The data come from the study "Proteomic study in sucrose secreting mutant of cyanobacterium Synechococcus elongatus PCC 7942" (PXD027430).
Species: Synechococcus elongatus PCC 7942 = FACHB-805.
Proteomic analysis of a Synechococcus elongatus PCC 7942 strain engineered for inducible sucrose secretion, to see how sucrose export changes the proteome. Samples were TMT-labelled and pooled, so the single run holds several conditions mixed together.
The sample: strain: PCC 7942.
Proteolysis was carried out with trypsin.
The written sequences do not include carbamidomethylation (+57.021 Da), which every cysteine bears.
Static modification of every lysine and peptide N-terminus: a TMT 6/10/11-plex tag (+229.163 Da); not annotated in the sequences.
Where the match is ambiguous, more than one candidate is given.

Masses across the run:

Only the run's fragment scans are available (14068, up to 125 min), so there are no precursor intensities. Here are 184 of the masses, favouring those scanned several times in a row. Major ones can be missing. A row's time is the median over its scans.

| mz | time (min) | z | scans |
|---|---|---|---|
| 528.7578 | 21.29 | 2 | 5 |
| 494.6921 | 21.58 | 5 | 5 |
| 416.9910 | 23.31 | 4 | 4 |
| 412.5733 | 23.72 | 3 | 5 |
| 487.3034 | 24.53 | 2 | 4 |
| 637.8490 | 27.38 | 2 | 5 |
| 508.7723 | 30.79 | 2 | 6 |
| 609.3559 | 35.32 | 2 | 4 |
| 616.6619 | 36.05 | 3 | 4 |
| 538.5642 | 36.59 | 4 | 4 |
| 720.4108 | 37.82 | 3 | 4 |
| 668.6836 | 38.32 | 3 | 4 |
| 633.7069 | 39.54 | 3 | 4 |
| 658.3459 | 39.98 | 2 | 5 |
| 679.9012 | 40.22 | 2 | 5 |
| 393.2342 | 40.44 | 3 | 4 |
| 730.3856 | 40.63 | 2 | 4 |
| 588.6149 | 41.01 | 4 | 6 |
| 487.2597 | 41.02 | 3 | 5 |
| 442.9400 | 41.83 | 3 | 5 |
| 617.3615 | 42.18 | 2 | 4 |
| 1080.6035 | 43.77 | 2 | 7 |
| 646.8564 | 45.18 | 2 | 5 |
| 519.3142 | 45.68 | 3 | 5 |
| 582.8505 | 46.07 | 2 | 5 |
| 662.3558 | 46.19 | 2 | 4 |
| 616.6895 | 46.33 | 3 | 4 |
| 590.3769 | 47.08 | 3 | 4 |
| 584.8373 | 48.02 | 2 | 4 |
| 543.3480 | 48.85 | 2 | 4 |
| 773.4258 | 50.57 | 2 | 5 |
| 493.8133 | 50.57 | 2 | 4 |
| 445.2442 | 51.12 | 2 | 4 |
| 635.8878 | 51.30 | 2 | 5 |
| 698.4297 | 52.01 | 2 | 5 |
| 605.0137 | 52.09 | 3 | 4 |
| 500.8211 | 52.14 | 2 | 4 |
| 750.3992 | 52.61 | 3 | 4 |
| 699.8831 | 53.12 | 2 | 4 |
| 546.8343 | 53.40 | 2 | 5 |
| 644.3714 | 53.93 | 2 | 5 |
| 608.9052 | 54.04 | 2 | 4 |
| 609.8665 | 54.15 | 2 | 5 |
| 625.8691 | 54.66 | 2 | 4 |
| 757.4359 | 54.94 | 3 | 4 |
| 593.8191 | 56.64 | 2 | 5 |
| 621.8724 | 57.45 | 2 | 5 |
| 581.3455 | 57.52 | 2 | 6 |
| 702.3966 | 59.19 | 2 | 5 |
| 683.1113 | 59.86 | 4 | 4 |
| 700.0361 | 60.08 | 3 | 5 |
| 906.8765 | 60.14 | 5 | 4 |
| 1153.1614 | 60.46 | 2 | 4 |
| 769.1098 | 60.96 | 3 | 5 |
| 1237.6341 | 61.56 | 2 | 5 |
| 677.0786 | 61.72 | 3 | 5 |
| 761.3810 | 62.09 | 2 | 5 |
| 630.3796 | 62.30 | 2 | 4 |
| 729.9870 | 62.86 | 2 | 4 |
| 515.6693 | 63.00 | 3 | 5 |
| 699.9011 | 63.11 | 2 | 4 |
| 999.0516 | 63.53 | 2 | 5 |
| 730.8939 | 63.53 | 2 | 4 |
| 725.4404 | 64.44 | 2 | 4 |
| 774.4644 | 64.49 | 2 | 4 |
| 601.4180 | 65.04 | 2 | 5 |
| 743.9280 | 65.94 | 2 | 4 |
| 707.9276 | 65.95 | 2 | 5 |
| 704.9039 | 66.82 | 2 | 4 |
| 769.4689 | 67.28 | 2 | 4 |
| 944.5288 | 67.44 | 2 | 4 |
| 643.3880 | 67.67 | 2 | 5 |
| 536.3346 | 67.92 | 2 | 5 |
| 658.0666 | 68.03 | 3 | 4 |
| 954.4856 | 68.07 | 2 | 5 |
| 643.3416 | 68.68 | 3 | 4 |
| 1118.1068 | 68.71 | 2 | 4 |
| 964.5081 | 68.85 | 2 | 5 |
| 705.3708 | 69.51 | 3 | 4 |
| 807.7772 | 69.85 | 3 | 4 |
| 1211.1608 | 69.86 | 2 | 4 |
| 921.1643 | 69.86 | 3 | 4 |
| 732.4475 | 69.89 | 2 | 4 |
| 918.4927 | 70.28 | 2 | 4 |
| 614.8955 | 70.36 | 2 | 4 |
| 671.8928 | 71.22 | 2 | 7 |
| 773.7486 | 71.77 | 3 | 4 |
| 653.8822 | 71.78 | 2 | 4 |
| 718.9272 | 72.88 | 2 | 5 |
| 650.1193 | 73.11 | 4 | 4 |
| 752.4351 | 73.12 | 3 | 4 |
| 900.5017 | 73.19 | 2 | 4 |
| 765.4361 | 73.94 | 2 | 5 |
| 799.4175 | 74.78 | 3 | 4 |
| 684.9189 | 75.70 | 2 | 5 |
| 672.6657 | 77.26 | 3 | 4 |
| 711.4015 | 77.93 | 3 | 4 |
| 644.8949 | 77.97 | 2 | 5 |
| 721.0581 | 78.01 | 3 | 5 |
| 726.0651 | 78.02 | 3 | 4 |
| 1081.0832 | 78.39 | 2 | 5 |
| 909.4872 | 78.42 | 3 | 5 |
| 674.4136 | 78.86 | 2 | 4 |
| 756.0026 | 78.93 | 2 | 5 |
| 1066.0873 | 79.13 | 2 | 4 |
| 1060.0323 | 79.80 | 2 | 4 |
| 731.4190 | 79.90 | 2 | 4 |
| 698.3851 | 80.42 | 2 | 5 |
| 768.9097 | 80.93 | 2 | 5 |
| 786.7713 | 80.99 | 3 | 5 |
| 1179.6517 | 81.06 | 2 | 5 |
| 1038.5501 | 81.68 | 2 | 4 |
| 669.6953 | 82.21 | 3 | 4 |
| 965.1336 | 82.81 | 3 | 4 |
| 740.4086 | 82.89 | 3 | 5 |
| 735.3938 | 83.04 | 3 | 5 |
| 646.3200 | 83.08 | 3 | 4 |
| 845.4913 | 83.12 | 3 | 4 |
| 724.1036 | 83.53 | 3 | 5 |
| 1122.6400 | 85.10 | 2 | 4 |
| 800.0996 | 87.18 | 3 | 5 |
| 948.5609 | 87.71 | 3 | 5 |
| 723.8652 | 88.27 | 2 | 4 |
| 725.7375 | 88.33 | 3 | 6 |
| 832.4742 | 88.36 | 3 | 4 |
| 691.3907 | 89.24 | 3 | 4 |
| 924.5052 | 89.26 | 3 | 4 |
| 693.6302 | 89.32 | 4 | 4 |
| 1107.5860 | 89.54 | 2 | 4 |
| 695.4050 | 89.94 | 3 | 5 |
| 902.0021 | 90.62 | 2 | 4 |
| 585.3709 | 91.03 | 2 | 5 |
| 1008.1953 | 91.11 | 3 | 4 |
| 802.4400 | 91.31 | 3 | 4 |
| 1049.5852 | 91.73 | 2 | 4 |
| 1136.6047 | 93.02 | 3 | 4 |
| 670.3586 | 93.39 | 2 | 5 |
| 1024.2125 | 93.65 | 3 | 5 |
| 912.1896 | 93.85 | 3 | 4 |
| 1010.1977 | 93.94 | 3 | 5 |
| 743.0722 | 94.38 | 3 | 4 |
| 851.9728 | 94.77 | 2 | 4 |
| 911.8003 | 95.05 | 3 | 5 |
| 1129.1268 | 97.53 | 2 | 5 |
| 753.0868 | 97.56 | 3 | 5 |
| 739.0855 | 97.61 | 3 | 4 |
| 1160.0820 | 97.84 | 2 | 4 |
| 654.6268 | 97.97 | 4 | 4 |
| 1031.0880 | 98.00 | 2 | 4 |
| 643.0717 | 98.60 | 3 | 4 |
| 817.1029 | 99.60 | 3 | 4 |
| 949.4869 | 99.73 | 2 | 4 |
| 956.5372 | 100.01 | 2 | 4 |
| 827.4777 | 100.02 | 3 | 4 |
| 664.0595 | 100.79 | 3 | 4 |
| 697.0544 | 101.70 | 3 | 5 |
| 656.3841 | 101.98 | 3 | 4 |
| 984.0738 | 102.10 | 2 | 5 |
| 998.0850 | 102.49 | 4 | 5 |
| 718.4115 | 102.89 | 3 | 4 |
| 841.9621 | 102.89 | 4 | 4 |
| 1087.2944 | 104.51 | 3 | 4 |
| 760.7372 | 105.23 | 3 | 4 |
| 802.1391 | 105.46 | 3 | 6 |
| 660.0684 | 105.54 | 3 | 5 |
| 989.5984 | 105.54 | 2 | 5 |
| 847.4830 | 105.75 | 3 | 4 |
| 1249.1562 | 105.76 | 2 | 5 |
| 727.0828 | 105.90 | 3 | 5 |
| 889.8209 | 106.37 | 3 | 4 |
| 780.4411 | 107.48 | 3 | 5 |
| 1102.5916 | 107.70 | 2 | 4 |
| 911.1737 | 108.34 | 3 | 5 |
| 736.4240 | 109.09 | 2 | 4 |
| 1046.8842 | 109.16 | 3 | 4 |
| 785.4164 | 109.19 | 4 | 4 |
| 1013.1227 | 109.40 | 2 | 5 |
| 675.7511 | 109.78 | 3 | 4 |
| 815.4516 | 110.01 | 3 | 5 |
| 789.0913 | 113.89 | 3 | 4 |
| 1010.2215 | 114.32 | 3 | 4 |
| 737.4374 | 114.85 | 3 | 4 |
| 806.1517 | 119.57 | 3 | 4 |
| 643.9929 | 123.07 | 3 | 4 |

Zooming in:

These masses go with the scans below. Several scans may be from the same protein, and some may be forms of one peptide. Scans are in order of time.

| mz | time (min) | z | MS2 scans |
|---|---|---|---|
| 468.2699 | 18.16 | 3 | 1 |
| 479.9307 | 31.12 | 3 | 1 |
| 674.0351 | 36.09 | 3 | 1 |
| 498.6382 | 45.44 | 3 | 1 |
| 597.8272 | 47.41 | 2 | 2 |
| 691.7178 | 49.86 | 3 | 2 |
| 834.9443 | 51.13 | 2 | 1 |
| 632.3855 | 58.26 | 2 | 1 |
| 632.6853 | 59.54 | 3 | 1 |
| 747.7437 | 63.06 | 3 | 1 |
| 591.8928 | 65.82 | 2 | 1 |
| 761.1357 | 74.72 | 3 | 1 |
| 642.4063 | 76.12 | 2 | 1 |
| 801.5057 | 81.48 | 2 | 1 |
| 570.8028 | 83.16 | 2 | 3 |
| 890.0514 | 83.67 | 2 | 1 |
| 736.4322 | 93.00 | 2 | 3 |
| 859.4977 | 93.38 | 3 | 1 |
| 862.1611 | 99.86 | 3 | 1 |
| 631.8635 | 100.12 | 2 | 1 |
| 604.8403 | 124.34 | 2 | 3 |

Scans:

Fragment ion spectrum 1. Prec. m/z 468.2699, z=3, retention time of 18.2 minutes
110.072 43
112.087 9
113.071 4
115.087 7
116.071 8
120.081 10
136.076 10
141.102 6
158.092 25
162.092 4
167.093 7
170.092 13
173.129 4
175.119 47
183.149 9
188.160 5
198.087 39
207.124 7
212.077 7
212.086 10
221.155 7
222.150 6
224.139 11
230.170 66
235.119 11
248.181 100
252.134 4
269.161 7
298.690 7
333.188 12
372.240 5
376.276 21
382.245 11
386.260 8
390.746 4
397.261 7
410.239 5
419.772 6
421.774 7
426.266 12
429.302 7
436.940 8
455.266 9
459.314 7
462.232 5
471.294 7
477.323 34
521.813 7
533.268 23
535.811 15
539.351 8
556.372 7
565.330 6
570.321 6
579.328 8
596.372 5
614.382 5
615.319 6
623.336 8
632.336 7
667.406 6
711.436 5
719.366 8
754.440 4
Peaks accounted for: {"y1": 175.119, "y3": 333.188, "y4": 462.232, "y5": 533.268, "y6": 632.336, "y7": 719.366, "b2^2": 222.150, "b3": 556.372, "b7^2": 471.294, "b8^2": 535.811, "b9^2": 579.328, "y1-17": 158.092, "b2-17": 426.266, "b3-17": 539.351, "b4-17": 667.406, "b5-17": 754.440, "b9-18^2": 570.321, "imm R-17": 112.087, "intact tag": 230.170}
Candidate: GRLQSVAESAR
P(correct): 0.99
Close rivals: none
Protein: Probable short-chain dehydrogenase (Synpcc7942_1596, Q54767)

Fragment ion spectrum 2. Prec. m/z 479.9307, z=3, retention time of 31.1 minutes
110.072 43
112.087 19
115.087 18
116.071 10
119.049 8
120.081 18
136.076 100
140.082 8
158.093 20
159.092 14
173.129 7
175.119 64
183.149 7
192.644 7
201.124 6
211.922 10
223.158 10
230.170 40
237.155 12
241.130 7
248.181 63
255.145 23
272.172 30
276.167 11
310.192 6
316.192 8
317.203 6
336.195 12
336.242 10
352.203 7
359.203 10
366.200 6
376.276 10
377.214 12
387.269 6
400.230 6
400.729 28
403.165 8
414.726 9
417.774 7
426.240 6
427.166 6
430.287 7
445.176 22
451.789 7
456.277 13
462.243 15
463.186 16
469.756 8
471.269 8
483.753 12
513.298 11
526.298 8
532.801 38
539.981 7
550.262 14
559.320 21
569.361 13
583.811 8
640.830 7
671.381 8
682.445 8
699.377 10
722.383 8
Peaks accounted for: {"y1": 175.119, "y2": 272.172, "y3": 359.203, "y5": 559.320, "y6": 722.383, "b1": 317.203, "b2^2": 237.155, "b6^2": 483.753, "b8^2": 583.811, "y1-17": 158.093, "y2-17": 255.145, "b2-17": 456.277, "b3-17": 513.298, "b4-17": 699.377, "internal-WYSI": 550.262, "imm R-17": 112.087, "imm Y": 136.076, "imm W": 159.092, "intact tag": 230.170}
Candidate: SRGWYSISPR
P(correct): 0.99
Close rivals: none
Protein: Integral membrane protein-like (SED0021, Q8KPT7)

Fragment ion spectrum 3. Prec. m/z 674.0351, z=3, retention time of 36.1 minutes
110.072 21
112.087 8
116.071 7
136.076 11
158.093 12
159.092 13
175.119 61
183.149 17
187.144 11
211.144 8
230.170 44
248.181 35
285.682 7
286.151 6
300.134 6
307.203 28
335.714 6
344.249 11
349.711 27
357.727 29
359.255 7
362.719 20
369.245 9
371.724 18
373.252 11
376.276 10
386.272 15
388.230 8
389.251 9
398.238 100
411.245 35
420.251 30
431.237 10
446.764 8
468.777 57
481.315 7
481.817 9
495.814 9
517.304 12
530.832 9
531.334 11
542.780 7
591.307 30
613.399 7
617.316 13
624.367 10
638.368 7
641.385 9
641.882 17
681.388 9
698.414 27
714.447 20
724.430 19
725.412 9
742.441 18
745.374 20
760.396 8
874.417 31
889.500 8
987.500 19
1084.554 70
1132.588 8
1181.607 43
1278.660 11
Peaks accounted for: {"y1": 175.119, "y3": 431.237, "y4": 617.316, "y5": 745.374, "y6": 874.417, "y7": 987.500, "y8": 1084.554, "y8^2": 542.780, "y9": 1181.607, "y9^2": 591.307, "y10": 1278.660, "b1": 386.272, "b3^2": 285.682, "b5": 742.441, "b5^2": 371.724, "b6^2": 420.251, "b7^2": 468.777, "b8^2": 517.304, "b10^2": 638.368, "y1-17": 158.093, "y2-17": 286.151, "b4-17": 624.367, "b5-18": 724.430, "b5-17": 725.412, "b5-18^2": 362.719, "b6-18^2": 411.245, "a5": 714.447, "internal-PI-28": 183.149, "internal-PI": 211.144, "imm R-17": 112.087, "imm W": 159.092, "intact tag": 230.170}
Candidate: RPSATPPPIEQWQQR
P(correct): 0.99
Close rivals: none
Protein: Transcriptional regulator, XRE family (Synpcc7942_1009, Q31PI0)

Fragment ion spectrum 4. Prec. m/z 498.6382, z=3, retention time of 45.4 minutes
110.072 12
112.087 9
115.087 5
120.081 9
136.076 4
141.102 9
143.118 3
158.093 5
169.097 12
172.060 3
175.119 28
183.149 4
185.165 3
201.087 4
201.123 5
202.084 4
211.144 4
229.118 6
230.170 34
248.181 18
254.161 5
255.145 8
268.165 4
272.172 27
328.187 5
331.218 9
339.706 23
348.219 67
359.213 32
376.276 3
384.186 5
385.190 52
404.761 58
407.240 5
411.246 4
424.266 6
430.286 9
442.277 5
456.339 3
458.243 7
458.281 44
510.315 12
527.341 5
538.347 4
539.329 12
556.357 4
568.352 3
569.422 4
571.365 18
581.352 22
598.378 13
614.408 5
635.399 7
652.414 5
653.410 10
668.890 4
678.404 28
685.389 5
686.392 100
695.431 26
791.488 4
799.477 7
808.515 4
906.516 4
Peaks accounted for: {"y1": 175.119, "y2": 272.172, "y4": 527.341, "y5": 598.378, "y6": 695.431, "y6^2": 348.219, "y7": 808.515, "y7^2": 404.761, "y10^2": 568.352, "b1": 359.213, "b2": 458.281, "b3": 571.365, "b4": 686.392, "b5": 799.477, "y1-17": 158.093, "y2-18": 254.161, "y2-17": 255.145, "y3-17": 411.246, "y4-17": 510.315, "y5-17": 581.352, "y6-17": 678.404, "y6-17^2": 339.706, "y7-17": 791.488, "y8-17": 906.516, "a1": 331.218, "a2": 430.286, "internal-PA-28": 141.102, "internal-PA": 169.097, "internal-LP-28": 183.149, "internal-ID-28": 201.123, "internal-LP": 211.144, "internal-ID": 229.118, "internal-PAV": 268.165, "internal-VID": 328.187, "internal-PAVR": 424.266, "imm R-17": 112.087, "intact tag": 230.170}
Candidate: EVIDLPAVRPR
P(correct): 0.99
Close rivals: none
Protein: MalK-like protein (cynD, O05347)

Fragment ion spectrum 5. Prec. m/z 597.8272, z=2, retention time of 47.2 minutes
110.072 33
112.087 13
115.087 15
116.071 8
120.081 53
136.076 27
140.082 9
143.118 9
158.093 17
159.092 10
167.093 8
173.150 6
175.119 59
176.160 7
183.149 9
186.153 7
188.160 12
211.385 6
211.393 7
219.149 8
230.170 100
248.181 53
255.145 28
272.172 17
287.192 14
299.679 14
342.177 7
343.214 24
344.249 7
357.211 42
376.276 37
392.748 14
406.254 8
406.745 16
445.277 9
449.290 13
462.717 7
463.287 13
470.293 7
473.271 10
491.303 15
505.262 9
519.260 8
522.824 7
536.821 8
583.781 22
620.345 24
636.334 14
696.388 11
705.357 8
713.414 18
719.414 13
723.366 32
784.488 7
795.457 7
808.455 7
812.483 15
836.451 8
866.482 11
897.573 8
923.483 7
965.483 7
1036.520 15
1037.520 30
Peaks accounted for: {"y1": 175.119, "y2": 272.172, "b1": 287.192, "b2": 473.271, "b3": 636.334, "b4": 723.366, "b5": 836.451, "b6": 923.483, "y1-17": 158.093, "y2-17": 255.145, "y3-17": 342.177, "b4-18": 705.357, "a2": 445.277, "a5": 808.455, "imm R-17": 112.087, "imm Y": 136.076, "imm W": 159.092, "intact tag": 230.170}
Candidate: GWYSISPR
P(correct): 0.99
Close rivals: none
Protein: Integral membrane protein-like (SED0021, Q8KPT7)

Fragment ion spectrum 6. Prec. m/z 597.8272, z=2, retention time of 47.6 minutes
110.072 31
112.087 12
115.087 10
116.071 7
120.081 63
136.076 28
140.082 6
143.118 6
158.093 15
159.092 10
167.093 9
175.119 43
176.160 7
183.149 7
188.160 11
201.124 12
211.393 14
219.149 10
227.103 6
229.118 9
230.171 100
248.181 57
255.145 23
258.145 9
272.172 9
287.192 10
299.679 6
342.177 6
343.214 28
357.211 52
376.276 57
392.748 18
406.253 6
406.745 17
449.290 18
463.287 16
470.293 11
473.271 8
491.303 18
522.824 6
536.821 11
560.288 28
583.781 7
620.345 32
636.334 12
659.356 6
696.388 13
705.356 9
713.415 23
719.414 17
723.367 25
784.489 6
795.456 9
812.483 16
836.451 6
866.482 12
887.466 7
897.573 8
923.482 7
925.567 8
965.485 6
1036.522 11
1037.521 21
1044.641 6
Same precursor as scan 5 and at about the same time. Recurring here: scan 5's b1, b2, b3, b4, b5, b6, y1 and y2.
Peaks accounted for: {"y1": 175.119, "y2": 272.172, "b1": 287.192, "b2": 473.271, "b3": 636.334, "b4": 723.367, "b5": 836.451, "b6": 923.482, "y1-17": 158.093, "y2-17": 255.145, "y3-17": 342.177, "b4-18": 705.356, "imm R-17": 112.087, "imm Y": 136.076, "imm W": 159.092, "intact tag": 230.171}
Candidate: GWYSISPR
P(correct): 0.99
Close rivals: none
Protein: Integral membrane protein-like (SED0021, Q8KPT7)

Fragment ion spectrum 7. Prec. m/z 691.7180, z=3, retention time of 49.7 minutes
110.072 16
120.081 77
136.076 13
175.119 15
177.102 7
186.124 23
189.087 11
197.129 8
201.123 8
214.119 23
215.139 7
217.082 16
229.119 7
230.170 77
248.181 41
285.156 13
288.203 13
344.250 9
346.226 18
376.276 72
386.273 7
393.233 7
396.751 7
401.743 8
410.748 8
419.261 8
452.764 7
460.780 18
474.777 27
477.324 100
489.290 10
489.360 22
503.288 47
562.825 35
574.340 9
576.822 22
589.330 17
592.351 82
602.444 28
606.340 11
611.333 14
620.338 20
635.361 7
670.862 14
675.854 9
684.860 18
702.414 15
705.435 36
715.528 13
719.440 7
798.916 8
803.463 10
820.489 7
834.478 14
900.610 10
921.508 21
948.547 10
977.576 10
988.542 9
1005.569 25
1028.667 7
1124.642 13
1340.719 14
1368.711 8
Peaks accounted for: {"y1": 376.276, "y2": 477.324, "y3": 592.351, "y4": 705.435, "y5": 834.478, "y6": 921.508, "b1": 386.273, "b4": 719.440, "b5": 820.489, "b5^2": 410.748, "b6": 948.547, "b6^2": 474.777, "b7": 1005.569, "b7^2": 503.288, "b8^2": 576.822, "b9^2": 620.338, "b10": 1368.711, "b10^2": 684.860, "b12^2": 798.916, "y3-18": 574.340, "b3-17": 589.330, "b4-17": 702.414, "b5-17": 803.463, "b5-18^2": 401.743, "b7-17": 988.542, "b9-18^2": 611.333, "b10-18^2": 675.854, "a7": 977.576, "a10": 1340.719, "internal-SE-28": 189.087, "internal-LT-18": 197.129, "internal-ID-28": 201.123, "internal-LT": 215.139, "internal-SE": 217.082, "internal-ID": 229.119, "imm F": 120.081, "imm Y": 136.076, "intact tag": 230.170}
Candidate: RGYLTQGFSEIDTK
P(correct): 0.99
Close rivals: none
Protein: Integral membrane protein-like (SED0021, Q8KPT7)

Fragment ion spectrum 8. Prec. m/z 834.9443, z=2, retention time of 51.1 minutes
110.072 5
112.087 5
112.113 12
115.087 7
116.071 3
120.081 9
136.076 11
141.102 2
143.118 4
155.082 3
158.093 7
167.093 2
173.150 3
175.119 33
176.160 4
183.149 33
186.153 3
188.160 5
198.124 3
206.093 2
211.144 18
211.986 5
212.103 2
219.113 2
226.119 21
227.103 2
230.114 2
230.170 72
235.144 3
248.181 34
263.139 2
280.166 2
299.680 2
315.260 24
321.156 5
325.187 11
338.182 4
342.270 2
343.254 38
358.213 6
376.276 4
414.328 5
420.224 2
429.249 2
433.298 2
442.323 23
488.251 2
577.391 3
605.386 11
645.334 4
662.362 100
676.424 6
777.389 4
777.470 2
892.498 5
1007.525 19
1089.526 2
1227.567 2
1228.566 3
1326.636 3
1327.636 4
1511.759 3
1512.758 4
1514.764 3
Peaks accounted for: {"y1": 175.119, "y2": 338.182, "y5": 662.362, "y6": 777.389, "y10": 1227.567, "y11": 1326.636, "b1": 343.254, "b2": 442.323, "b3": 605.386, "b4": 676.424, "b5": 777.470, "b6": 892.498, "b7": 1007.525, "y1-17": 158.093, "y2-17": 321.156, "y3-17": 420.224, "y5-17": 645.334, "a1": 315.260, "a2": 414.328, "a3": 577.391, "internal-PQ-28": 198.124, "internal-PQ": 226.119, "internal-VY-28": 235.144, "internal-VY": 263.139, "internal-PQV": 325.187, "internal-PQVY": 488.251, "imm R-17": 112.087, "imm Y": 136.076, "intact tag": 230.170, "y11 M+1": 1327.636}
Candidate: IVYATDDPQVYR
P(correct): 0.99
Close rivals: none
Protein: Phosphoribosylaminoimidazole-succinocarboxamide synthase (purC, Q31PR2)

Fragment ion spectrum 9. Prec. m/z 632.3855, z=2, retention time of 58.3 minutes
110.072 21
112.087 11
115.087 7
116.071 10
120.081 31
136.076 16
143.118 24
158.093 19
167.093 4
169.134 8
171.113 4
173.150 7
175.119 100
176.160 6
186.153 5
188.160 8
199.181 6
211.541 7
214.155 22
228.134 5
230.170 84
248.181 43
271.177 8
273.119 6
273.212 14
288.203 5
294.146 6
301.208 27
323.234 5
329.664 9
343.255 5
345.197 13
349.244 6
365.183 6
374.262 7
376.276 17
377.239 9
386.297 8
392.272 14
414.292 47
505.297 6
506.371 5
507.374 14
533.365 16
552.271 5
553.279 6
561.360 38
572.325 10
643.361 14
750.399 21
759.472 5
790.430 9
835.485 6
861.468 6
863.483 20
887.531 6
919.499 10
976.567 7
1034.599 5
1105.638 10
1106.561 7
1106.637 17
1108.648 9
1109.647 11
Peaks accounted for: {"y1": 175.119, "y2": 288.203, "y7": 759.472, "y8": 887.531, "b1": 377.239, "b2": 505.297, "b5": 750.399, "b6": 863.483, "b7": 976.567, "y1-17": 158.093, "y2-17": 271.177, "a1": 349.244, "a6": 835.485, "imm R-17": 112.087, "imm F": 120.081, "intact tag": 230.170}
Candidate: FQSTGLLLR
P(correct): 0.99
Close rivals: none
Protein: Transcriptional regulator, XRE family (Synpcc7942_1009, Q31PI0)
Likely also present: DLNAFALDR/2 at m/z 632.35, with b3 572.325, b4 643.361, b5 790.430, b6 861.468, y8 919.499

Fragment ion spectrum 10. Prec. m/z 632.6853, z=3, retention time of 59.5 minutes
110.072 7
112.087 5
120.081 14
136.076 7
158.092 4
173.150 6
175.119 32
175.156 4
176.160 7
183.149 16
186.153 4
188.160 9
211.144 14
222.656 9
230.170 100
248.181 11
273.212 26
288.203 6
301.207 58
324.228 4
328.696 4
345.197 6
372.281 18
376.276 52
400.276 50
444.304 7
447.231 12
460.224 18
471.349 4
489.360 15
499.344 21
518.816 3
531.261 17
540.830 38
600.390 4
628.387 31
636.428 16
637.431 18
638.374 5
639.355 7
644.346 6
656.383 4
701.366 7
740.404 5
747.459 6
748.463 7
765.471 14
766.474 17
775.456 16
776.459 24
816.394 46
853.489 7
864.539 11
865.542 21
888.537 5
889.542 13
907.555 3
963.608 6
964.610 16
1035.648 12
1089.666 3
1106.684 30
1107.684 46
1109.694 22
Peaks accounted for: {"y1": 175.119, "y2": 288.203, "y3": 444.304, "y3^2": 222.656, "y5": 656.383, "y5^2": 328.696, "y9^2": 540.830, "b1": 345.197, "b2": 460.224, "b3": 531.261, "b4": 644.346, "b5": 701.366, "b6": 816.394, "y1-17": 158.092, "y5-18": 638.374, "y5-17": 639.355, "y6-17": 740.404, "y7-17": 853.489, "internal-PLL": 324.228, "imm R-17": 112.087, "intact tag": 230.170}
Candidate: DDALGDPLLTPDRLR
P(correct): 0.99
Close rivals: none
Protein: Phosphoribosylaminoimidazole-succinocarboxamide synthase (purC, Q31PR2)
Likely also present: AVVEFIK/2 at m/z 632.41, with y1 376.276, b2 400.276, y2 489.360, b3 499.344, b4 628.387, y3 636.428, y4 765.471, b5 775.456, y5 864.539, b6 888.537, y6 963.608

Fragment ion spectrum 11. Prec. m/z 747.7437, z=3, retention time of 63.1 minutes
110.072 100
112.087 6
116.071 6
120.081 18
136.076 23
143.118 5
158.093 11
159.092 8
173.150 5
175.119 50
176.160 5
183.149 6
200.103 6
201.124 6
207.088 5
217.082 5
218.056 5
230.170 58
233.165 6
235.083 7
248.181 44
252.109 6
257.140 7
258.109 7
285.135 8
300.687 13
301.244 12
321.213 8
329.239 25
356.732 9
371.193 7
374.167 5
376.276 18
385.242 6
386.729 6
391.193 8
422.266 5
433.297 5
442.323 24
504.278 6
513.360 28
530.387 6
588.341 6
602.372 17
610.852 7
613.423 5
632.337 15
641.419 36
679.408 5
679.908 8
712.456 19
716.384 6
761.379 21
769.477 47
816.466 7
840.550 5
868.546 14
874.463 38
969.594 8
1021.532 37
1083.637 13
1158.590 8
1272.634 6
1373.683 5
Peaks accounted for: {"y1": 175.119, "y3": 391.193, "y4": 504.278, "y5": 632.337, "y6": 761.379, "y7": 874.463, "y8": 1021.532, "y9": 1158.590, "y10": 1272.634, "y11": 1373.683, "b1": 329.239, "b2": 442.323, "b3": 513.360, "b4": 641.419, "b5": 712.456, "b6": 769.477, "b7": 868.546, "b8": 969.594, "b9": 1083.637, "b10^2": 610.852, "y1-17": 158.093, "y3-17": 374.167, "a1": 301.244, "a4": 613.423, "a7": 840.550, "internal-AQ": 200.103, "internal-VT": 201.124, "internal-SE": 217.082, "internal-NH": 252.109, "internal-HF-28": 257.140, "internal-EQ": 258.109, "internal-HF": 285.135, "internal-IEQ": 371.193, "imm H": 110.072, "imm R-17": 112.087, "imm F": 120.081, "intact tag": 230.170}
Candidate: VLAQAGVTNHFIEQISER
P(correct): 0.99
Close rivals: none
Protein: Phosphoribosylaminoimidazole-succinocarboxamide synthase (purC, Q31PR2)

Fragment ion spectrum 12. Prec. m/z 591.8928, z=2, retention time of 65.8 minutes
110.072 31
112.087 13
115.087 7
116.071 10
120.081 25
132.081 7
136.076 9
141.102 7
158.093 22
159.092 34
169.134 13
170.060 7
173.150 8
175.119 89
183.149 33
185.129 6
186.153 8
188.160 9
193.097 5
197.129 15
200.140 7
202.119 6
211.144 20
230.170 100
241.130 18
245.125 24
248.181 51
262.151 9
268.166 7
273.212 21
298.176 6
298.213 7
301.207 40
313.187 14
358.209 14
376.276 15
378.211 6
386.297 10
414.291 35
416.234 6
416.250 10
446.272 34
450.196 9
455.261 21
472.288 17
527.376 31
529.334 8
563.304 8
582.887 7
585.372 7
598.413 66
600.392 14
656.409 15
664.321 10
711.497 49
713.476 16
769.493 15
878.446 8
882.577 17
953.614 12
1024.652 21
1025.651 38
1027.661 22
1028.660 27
Peaks accounted for: {"y1": 175.119, "y2": 262.151, "y4": 472.288, "y5": 585.372, "y6": 656.409, "y7": 769.493, "y8": 882.577, "b1": 301.207, "b2": 414.291, "b3": 527.376, "b4": 598.413, "b5": 711.497, "y1-17": 158.093, "y2-17": 245.125, "y3-17": 358.209, "y4-17": 455.261, "a1": 273.212, "a2": 386.297, "parent-18^2": 582.887, "internal-LP-28": 183.149, "internal-IA": 185.129, "internal-LP": 211.144, "internal-PIS": 298.176, "internal-LIA": 298.213, "imm R-17": 112.087, "intact tag": 230.170}
Candidate: ALIALPISR
P(correct): 0.99
Close rivals: none
Protein: Transcriptional regulator, XRE family (Synpcc7942_1009, Q31PI0)

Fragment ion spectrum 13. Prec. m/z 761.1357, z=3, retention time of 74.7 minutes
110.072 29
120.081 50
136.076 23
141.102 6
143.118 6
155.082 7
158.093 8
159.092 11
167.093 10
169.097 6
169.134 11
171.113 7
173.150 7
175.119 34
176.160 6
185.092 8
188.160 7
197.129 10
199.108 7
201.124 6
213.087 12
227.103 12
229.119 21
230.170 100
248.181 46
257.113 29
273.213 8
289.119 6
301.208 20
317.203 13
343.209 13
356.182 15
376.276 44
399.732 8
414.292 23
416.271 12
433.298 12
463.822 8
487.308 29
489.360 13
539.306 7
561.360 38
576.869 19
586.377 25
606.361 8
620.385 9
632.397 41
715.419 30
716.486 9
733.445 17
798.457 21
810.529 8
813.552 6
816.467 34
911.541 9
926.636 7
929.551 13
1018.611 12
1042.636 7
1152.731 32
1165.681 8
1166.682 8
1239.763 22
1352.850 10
Peaks accounted for: {"y1": 175.119, "y3": 343.209, "y5": 813.552, "y6": 926.636, "y6^2": 463.822, "y8": 1152.731, "y8^2": 576.869, "y9": 1239.763, "y9^2": 620.385, "y10": 1352.850, "b1": 317.203, "b2": 416.271, "b3": 487.308, "b4": 586.377, "b5": 715.419, "b6": 816.467, "b7": 929.551, "b8": 1042.636, "y1-17": 158.093, "b6-18": 798.457, "b7-18": 911.541, "internal-PEILK": 810.529, "intact tag": 230.170}
Candidate: SVAVETLLSPEILKPAR
P(correct): 0.99
Close rivals: none
Protein: Elongator protein 3/MiaB/NifB (Synpcc7942_0877, Q31PW2)

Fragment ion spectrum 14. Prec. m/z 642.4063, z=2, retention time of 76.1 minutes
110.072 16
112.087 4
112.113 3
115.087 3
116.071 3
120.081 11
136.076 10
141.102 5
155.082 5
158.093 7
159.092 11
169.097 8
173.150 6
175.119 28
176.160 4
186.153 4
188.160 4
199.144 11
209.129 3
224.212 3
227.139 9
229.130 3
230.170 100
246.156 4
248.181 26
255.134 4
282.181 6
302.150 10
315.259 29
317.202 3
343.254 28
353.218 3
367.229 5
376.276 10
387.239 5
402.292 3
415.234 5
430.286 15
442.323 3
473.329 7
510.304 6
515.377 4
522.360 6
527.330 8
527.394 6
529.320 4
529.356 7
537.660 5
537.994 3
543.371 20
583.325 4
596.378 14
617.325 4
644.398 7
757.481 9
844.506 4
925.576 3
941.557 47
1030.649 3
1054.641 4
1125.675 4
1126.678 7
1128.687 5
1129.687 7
Peaks accounted for: {"y1": 175.119, "y2": 246.156, "y5": 527.330, "y8": 844.506, "y9": 941.557, "b1": 343.254, "b4": 644.398, "b5": 757.481, "b7": 925.576, "y1-17": 158.093, "y2-17": 229.130, "y5-17": 510.304, "a1": 315.259, "internal-LPA": 282.181, "internal-PGF": 302.150, "internal-PAIA": 353.218, "internal-PGFL": 415.234, "internal-PGFLPA": 583.325, "imm R-17": 112.087, "imm F": 120.081, "intact tag": 230.170}
Candidate: LPGFLPAIAR
P(correct): 0.99
Close rivals: none
Protein: Dethiobiotin synthase (Synpcc7942_2112, Q31LC7)

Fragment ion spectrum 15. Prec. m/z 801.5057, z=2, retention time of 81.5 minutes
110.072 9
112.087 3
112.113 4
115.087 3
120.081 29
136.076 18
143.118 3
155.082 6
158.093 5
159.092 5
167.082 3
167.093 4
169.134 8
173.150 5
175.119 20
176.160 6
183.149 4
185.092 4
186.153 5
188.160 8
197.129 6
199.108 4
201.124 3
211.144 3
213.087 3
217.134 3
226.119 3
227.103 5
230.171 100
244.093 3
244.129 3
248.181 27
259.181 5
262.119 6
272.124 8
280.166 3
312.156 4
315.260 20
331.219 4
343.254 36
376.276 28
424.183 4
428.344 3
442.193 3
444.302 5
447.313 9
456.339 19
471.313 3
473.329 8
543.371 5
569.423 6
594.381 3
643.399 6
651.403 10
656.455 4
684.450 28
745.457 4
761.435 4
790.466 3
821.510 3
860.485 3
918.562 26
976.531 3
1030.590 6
Peaks accounted for: {"y1": 376.276, "y2": 447.313, "y3": 594.381, "y4": 651.403, "y6": 821.510, "y7": 918.562, "b1": 343.254, "b2": 456.339, "b3": 569.423, "b4": 684.450, "a1": 315.260, "a2": 428.344, "a4": 656.455, "imm F": 120.081, "intact tag": 230.171}
Candidate: IILDPGIGFAK
P(correct): 0.99
Close rivals: none
Protein: Dihydropteroate synthase (Synpcc7942_2303, Q31KT6)

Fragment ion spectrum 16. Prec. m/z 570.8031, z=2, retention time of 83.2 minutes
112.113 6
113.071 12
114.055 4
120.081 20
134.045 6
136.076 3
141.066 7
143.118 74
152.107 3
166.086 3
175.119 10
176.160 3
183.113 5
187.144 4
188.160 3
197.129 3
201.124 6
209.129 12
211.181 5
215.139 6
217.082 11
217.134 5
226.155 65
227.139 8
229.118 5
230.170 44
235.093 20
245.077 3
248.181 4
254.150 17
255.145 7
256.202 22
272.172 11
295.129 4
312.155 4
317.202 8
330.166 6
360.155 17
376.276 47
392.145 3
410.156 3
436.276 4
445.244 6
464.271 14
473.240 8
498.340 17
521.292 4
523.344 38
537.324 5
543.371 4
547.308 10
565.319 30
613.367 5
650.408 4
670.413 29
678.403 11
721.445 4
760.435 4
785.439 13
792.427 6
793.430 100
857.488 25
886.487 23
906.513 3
Peaks accounted for: {"y1": 134.045, "y2": 235.093, "b1": 317.202, "b2": 464.271, "b3": 565.319, "b4": 678.403, "b5": 793.430, "b6": 906.513, "y2-18": 217.082, "y3-18": 330.166, "b3-18": 547.308, "a2": 436.276, "a3": 537.324, "a4": 650.408, "imm F": 120.081, "intact tag": 230.170}
Candidate: SFTLDLTD
P(correct): 0.99
Close rivals: none
Protein: Integral membrane protein-like (SED0021, Q8KPT7)

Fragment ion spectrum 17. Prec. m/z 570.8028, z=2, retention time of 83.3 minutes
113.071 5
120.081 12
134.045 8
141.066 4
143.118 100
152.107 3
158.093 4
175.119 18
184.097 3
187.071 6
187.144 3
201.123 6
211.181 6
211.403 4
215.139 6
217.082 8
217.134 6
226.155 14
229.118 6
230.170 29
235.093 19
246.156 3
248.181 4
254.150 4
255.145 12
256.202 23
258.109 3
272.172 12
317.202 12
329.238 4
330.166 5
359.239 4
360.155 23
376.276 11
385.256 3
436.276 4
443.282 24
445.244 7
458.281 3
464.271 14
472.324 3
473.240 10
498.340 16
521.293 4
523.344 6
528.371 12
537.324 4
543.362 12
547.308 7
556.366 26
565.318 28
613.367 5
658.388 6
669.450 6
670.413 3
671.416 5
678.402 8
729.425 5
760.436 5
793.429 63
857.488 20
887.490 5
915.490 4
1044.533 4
Same precursor as scan 16 and at about the same time. Shared peaks include that scan's b1, b2, b3, b4, b5, y1 and y2.
Peaks accounted for: {"y1": 134.045, "y2": 235.093, "b1": 317.202, "b2": 464.271, "b3": 565.318, "b4": 678.402, "b5": 793.429, "y2-18": 217.082, "y3-18": 330.166, "b3-18": 547.308, "a2": 436.276, "a3": 537.324, "imm F": 120.081, "intact tag": 230.170}
Candidate: SFTLDLTD
P(correct): 0.99
Close rivals: none
Protein: Integral membrane protein-like (SED0021, Q8KPT7)
Likely also present: VNLIEGEADALLAR/3 at m/z 571.66, with y1 175.119, y2 246.156, y3 359.239, b2 443.282, y4 472.324, y5 543.362, b3 556.366, y6 658.388, b4 669.450, y7 729.425, y9 915.490, y10 1044.533

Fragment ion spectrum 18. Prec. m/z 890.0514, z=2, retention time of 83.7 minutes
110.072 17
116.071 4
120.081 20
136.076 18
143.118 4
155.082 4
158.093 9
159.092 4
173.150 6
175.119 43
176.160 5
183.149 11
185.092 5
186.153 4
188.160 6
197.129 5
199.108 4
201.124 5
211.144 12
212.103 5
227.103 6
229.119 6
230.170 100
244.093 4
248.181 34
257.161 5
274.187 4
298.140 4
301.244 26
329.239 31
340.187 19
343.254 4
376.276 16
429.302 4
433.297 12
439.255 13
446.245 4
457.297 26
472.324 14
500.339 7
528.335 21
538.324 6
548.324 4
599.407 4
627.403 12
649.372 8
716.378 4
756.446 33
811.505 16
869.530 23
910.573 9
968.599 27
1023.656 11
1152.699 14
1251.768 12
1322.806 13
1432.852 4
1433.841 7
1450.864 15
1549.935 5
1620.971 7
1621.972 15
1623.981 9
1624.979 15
Peaks accounted for: {"y1": 175.119, "y2": 274.187, "y4": 472.324, "y7": 811.505, "y8": 910.573, "y9": 1023.656, "y10": 1152.699, "y11": 1251.768, "y12": 1322.806, "y13": 1450.864, "b1": 329.239, "b2": 457.297, "b3": 528.335, "b4": 627.403, "b5": 756.446, "b6": 869.530, "b7": 968.599, "y1-17": 158.093, "y2-17": 257.161, "y13-18": 1432.852, "y13-17": 1433.841, "a1": 301.244, "a2": 429.302, "a3": 500.339, "a4": 599.407, "internal-PL-28": 183.149, "internal-VP": 197.129, "internal-VE-28": 201.124, "internal-PL": 211.144, "internal-VE": 229.119, "internal-PLE": 340.187, "internal-EIVP": 439.255, "internal-PLEVV": 538.324, "intact tag": 230.170}
Candidate: VQAVEIVPLEVVVR
P(correct): 0.99
Close rivals: none
Protein: Phosphoribosylaminoimidazole-succinocarboxamide synthase (purC, Q31PR2)

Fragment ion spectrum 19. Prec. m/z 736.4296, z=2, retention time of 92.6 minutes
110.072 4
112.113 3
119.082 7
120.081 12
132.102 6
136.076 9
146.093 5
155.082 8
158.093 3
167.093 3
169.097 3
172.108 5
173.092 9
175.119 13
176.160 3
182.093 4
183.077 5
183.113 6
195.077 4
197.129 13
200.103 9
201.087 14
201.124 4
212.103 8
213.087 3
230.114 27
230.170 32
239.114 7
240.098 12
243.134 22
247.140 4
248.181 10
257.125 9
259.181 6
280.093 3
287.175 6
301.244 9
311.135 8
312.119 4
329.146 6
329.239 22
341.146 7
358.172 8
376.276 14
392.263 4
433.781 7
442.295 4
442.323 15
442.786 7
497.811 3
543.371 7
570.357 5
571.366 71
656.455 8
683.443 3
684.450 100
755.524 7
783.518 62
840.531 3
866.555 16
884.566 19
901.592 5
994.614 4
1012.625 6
Peaks accounted for: {"y1": 132.102, "b1": 329.239, "b2": 442.323, "b3": 571.366, "b4": 684.450, "b5": 783.518, "b6": 884.566, "b7": 1012.625, "y2-18": 243.134, "b6-18": 866.555, "b7-18": 994.614, "a1": 301.244, "a3": 543.371, "a4": 656.455, "a5": 755.524, "internal-QA-28": 172.108, "internal-AE-28": 173.092, "internal-AE-18": 183.077, "internal-VT-18": 183.113, "internal-QA": 200.103, "internal-AE": 201.087, "internal-VT": 201.124, "internal-TQ-18": 212.103, "internal-TQ": 230.114, "internal-QQ": 257.125, "internal-QAE-18": 311.135, "internal-QAE": 329.146, "internal-TQQ": 358.172, "intact tag": 230.170}
Candidate: VLELVTQQAEL
P(correct): 0.99
Close rivals: none
Protein: Phosphoribosylaminoimidazole-succinocarboxamide synthase (purC, Q31PR2)

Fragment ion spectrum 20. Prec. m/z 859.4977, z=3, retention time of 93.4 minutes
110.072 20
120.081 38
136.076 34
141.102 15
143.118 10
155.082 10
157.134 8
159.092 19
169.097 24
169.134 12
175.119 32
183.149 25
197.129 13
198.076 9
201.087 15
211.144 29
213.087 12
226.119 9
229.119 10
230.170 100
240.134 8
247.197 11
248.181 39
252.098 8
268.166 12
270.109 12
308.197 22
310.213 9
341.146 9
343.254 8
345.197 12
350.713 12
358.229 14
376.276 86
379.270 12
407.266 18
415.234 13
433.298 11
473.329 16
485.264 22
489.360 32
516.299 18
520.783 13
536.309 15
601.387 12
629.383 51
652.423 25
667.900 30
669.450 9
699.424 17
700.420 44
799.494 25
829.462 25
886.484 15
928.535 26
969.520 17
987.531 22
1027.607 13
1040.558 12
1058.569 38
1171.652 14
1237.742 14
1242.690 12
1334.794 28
Peaks accounted for: {"y1": 376.276, "y2": 489.360, "y3": 652.423, "y4": 799.494, "y5": 928.535, "y6": 1027.607, "y8": 1237.742, "y9": 1334.794, "y9^2": 667.900, "b1": 358.229, "b3": 516.299, "b4": 629.383, "b5": 700.420, "b6": 829.462, "b7": 886.484, "b8": 987.531, "b9": 1058.569, "b10": 1171.652, "b11": 1242.690, "b8-18": 969.520, "b9-18": 1040.558, "a4": 601.387, "internal-AP-28": 141.102, "internal-AP": 169.097, "internal-PL-28": 183.149, "internal-AE": 201.087, "internal-PL": 211.144, "internal-VE": 229.119, "internal-PPL": 308.197, "internal-PLV": 310.213, "internal-PPLV": 407.266, "internal-PPLVE": 536.309, "imm F": 120.081, "imm Y": 136.076, "intact tag": 230.170}
Candidate: QTGIAEGTAIAPPLVEFYLK
P(correct): 0.99
Close rivals: none
Protein: Phosphoribosylaminoimidazole-succinocarboxamide synthase (purC, Q31PR2)

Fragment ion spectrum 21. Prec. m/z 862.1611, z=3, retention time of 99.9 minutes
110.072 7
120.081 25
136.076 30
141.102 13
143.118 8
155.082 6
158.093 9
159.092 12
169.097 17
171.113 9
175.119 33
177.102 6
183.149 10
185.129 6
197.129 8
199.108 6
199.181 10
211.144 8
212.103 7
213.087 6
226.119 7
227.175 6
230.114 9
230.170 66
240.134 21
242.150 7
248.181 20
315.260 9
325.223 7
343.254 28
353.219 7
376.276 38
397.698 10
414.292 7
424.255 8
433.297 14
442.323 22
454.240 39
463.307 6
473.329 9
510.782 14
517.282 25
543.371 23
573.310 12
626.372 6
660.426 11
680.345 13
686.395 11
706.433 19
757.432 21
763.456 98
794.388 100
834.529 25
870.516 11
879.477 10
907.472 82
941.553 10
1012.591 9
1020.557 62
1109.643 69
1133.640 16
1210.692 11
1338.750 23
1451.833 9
Peaks accounted for: {"y1": 175.119, "y5": 573.310, "y6": 686.395, "y7": 757.432, "y8": 870.516, "y9": 941.553, "y10": 1012.591, "y11": 1109.643, "y12": 1210.692, "y14": 1338.750, "y15": 1451.833, "b3": 517.282, "b4": 680.345, "b5": 794.388, "b6": 907.472, "b7": 1020.557, "b8": 1133.640, "y1-17": 158.093, "a6": 879.477, "internal-PA-28": 141.102, "internal-LG-28": 143.118, "internal-PA": 169.097, "internal-LG": 171.113, "internal-AI": 185.129, "internal-TP": 199.108, "internal-LL-28": 199.181, "internal-GAT-18": 212.103, "internal-LL": 227.175, "internal-GAT": 230.114, "internal-PAA": 240.134, "internal-LGA": 242.150, "internal-PAAI": 353.219, "internal-PAAIA": 424.255, "imm Y": 136.076, "intact tag": 230.170}
Candidate: TADYNLLILGATPAAIALAQQAR
P(correct): 0.99
Close rivals: none
Protein: Pyridine nucleotide-disulphide oxidoreductase dimerisation domain-containing protein (Synpcc7942_0895, Q31PU4)

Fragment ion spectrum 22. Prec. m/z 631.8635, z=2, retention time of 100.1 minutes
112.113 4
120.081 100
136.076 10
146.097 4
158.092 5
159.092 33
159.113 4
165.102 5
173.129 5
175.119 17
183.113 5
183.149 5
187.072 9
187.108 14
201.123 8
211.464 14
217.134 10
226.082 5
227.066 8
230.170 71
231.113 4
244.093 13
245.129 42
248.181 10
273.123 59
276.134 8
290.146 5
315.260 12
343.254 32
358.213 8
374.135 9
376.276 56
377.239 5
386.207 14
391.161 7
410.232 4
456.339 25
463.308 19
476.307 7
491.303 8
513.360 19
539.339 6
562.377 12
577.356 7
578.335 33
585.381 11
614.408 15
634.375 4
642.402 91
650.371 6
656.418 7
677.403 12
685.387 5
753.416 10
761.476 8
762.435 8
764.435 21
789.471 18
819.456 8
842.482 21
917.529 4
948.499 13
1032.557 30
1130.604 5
Peaks accounted for: {"b1": 343.254, "b2": 456.339, "b3": 513.360, "b4": 642.402, "b5": 789.471, "b6": 917.529, "b7": 1032.557, "a1": 315.260, "a4": 614.408, "a5": 761.476, "internal-FQD": 391.161, "imm F": 120.081, "intact tag": 230.170}
Candidate: LLGEFQDVI
P(correct): 0.99
Close rivals: none
Protein: UDP-N-acetylenolpyruvoylglucosamine reductase (murB, P95837)

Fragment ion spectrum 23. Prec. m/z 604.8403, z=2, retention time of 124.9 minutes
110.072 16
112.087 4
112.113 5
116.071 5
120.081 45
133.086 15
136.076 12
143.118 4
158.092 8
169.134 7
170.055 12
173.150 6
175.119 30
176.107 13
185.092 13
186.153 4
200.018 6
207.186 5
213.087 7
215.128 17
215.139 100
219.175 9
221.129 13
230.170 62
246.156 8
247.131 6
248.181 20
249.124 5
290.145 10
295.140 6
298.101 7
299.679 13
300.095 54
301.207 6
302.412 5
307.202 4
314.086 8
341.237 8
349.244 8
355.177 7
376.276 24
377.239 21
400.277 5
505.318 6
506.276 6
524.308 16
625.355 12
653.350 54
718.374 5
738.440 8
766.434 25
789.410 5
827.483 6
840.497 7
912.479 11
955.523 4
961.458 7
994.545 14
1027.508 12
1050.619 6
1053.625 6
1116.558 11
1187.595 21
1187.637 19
Peaks accounted for: no ion series assigned
Candidate: no confident match

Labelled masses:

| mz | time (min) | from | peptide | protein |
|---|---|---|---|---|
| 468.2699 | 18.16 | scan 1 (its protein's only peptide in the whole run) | GRLQSVAESAR | Probable short-chain dehydrogenase (Q54767) (rests on one peptide) |
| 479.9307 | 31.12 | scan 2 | SRGWYSISPR | Integral membrane protein-like (Q8KPT7) |
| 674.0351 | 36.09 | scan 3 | RPSATPPPIEQWQQR | Transcriptional regulator, XRE family (Q31PI0) |
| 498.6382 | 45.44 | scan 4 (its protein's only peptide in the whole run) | EVIDLPAVRPR | cynD (rests on one peptide) |
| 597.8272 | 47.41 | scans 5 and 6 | GWYSISPR | Integral membrane protein-like (Q8KPT7) |
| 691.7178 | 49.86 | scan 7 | RGYLTQGFSEIDTK | Integral membrane protein-like (Q8KPT7) |
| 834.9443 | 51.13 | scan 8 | IVYATDDPQVYR | purC |
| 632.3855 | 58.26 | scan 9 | FQSTGLLLR | Transcriptional regulator, XRE family (Q31PI0) |
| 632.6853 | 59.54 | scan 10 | DDALGDPLLTPDRLR | purC |
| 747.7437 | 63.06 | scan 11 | VLAQAGVTNHFIEQISER | purC |
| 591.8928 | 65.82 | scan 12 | ALIALPISR | Transcriptional regulator, XRE family (Q31PI0) |
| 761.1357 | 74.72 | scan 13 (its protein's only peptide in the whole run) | SVAVETLLSPEILKPAR | Elongator protein 3/MiaB/NifB (Q31PW2) (rests on one peptide) |
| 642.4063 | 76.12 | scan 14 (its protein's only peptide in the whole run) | LPGFLPAIAR | Dethiobiotin synthase (Q31LC7) (rests on one peptide) |
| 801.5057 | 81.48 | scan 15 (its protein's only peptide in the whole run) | IILDPGIGFAK | Dihydropteroate synthase (Q31KT6) (rests on one peptide) |
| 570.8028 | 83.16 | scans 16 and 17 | SFTLDLTD | Integral membrane protein-like (Q8KPT7) |
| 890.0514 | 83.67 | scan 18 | VQAVEIVPLEVVVR | purC |
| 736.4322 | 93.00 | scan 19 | VLELVTQQAEL | purC |
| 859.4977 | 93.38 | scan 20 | QTGIAEGTAIAPPLVEFYLK | purC |
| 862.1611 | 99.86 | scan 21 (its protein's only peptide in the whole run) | TADYNLLILGATPAAIALAQQAR | Pyridine nucleotide-disulphide oxidoreductase dimerisation domain-containing protein (Q31PU4) (rests on one peptide) |
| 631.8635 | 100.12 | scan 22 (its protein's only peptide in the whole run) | LLGEFQDVI | murB (rests on one peptide) |
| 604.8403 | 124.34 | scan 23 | not assigned | - |

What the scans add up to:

- Scans 2, 5, 6, 7, 16 and 17: 4 peptides of Integral membrane protein-like (SED0021, Q8KPT7). These scans cover residues 60-69, 122-135 and 139-146 of its 146 residues.
- Scans 3, 9 and 12: 3 peptides of Transcriptional regulator, XRE family (Synpcc7942_1009, Q31PI0). These scans cover residues 5-28 and 93-101 of its 199 residues.
- Scans 8, 10, 11, 18, 19 and 20: 6 peptides of Phosphoribosylaminoimidazole-succinocarboxamide synthase (purC, Q31PR2). These scans cover residues 12-23, 58-75, 79-92, 102-136 and 231-241 of its 241 residues.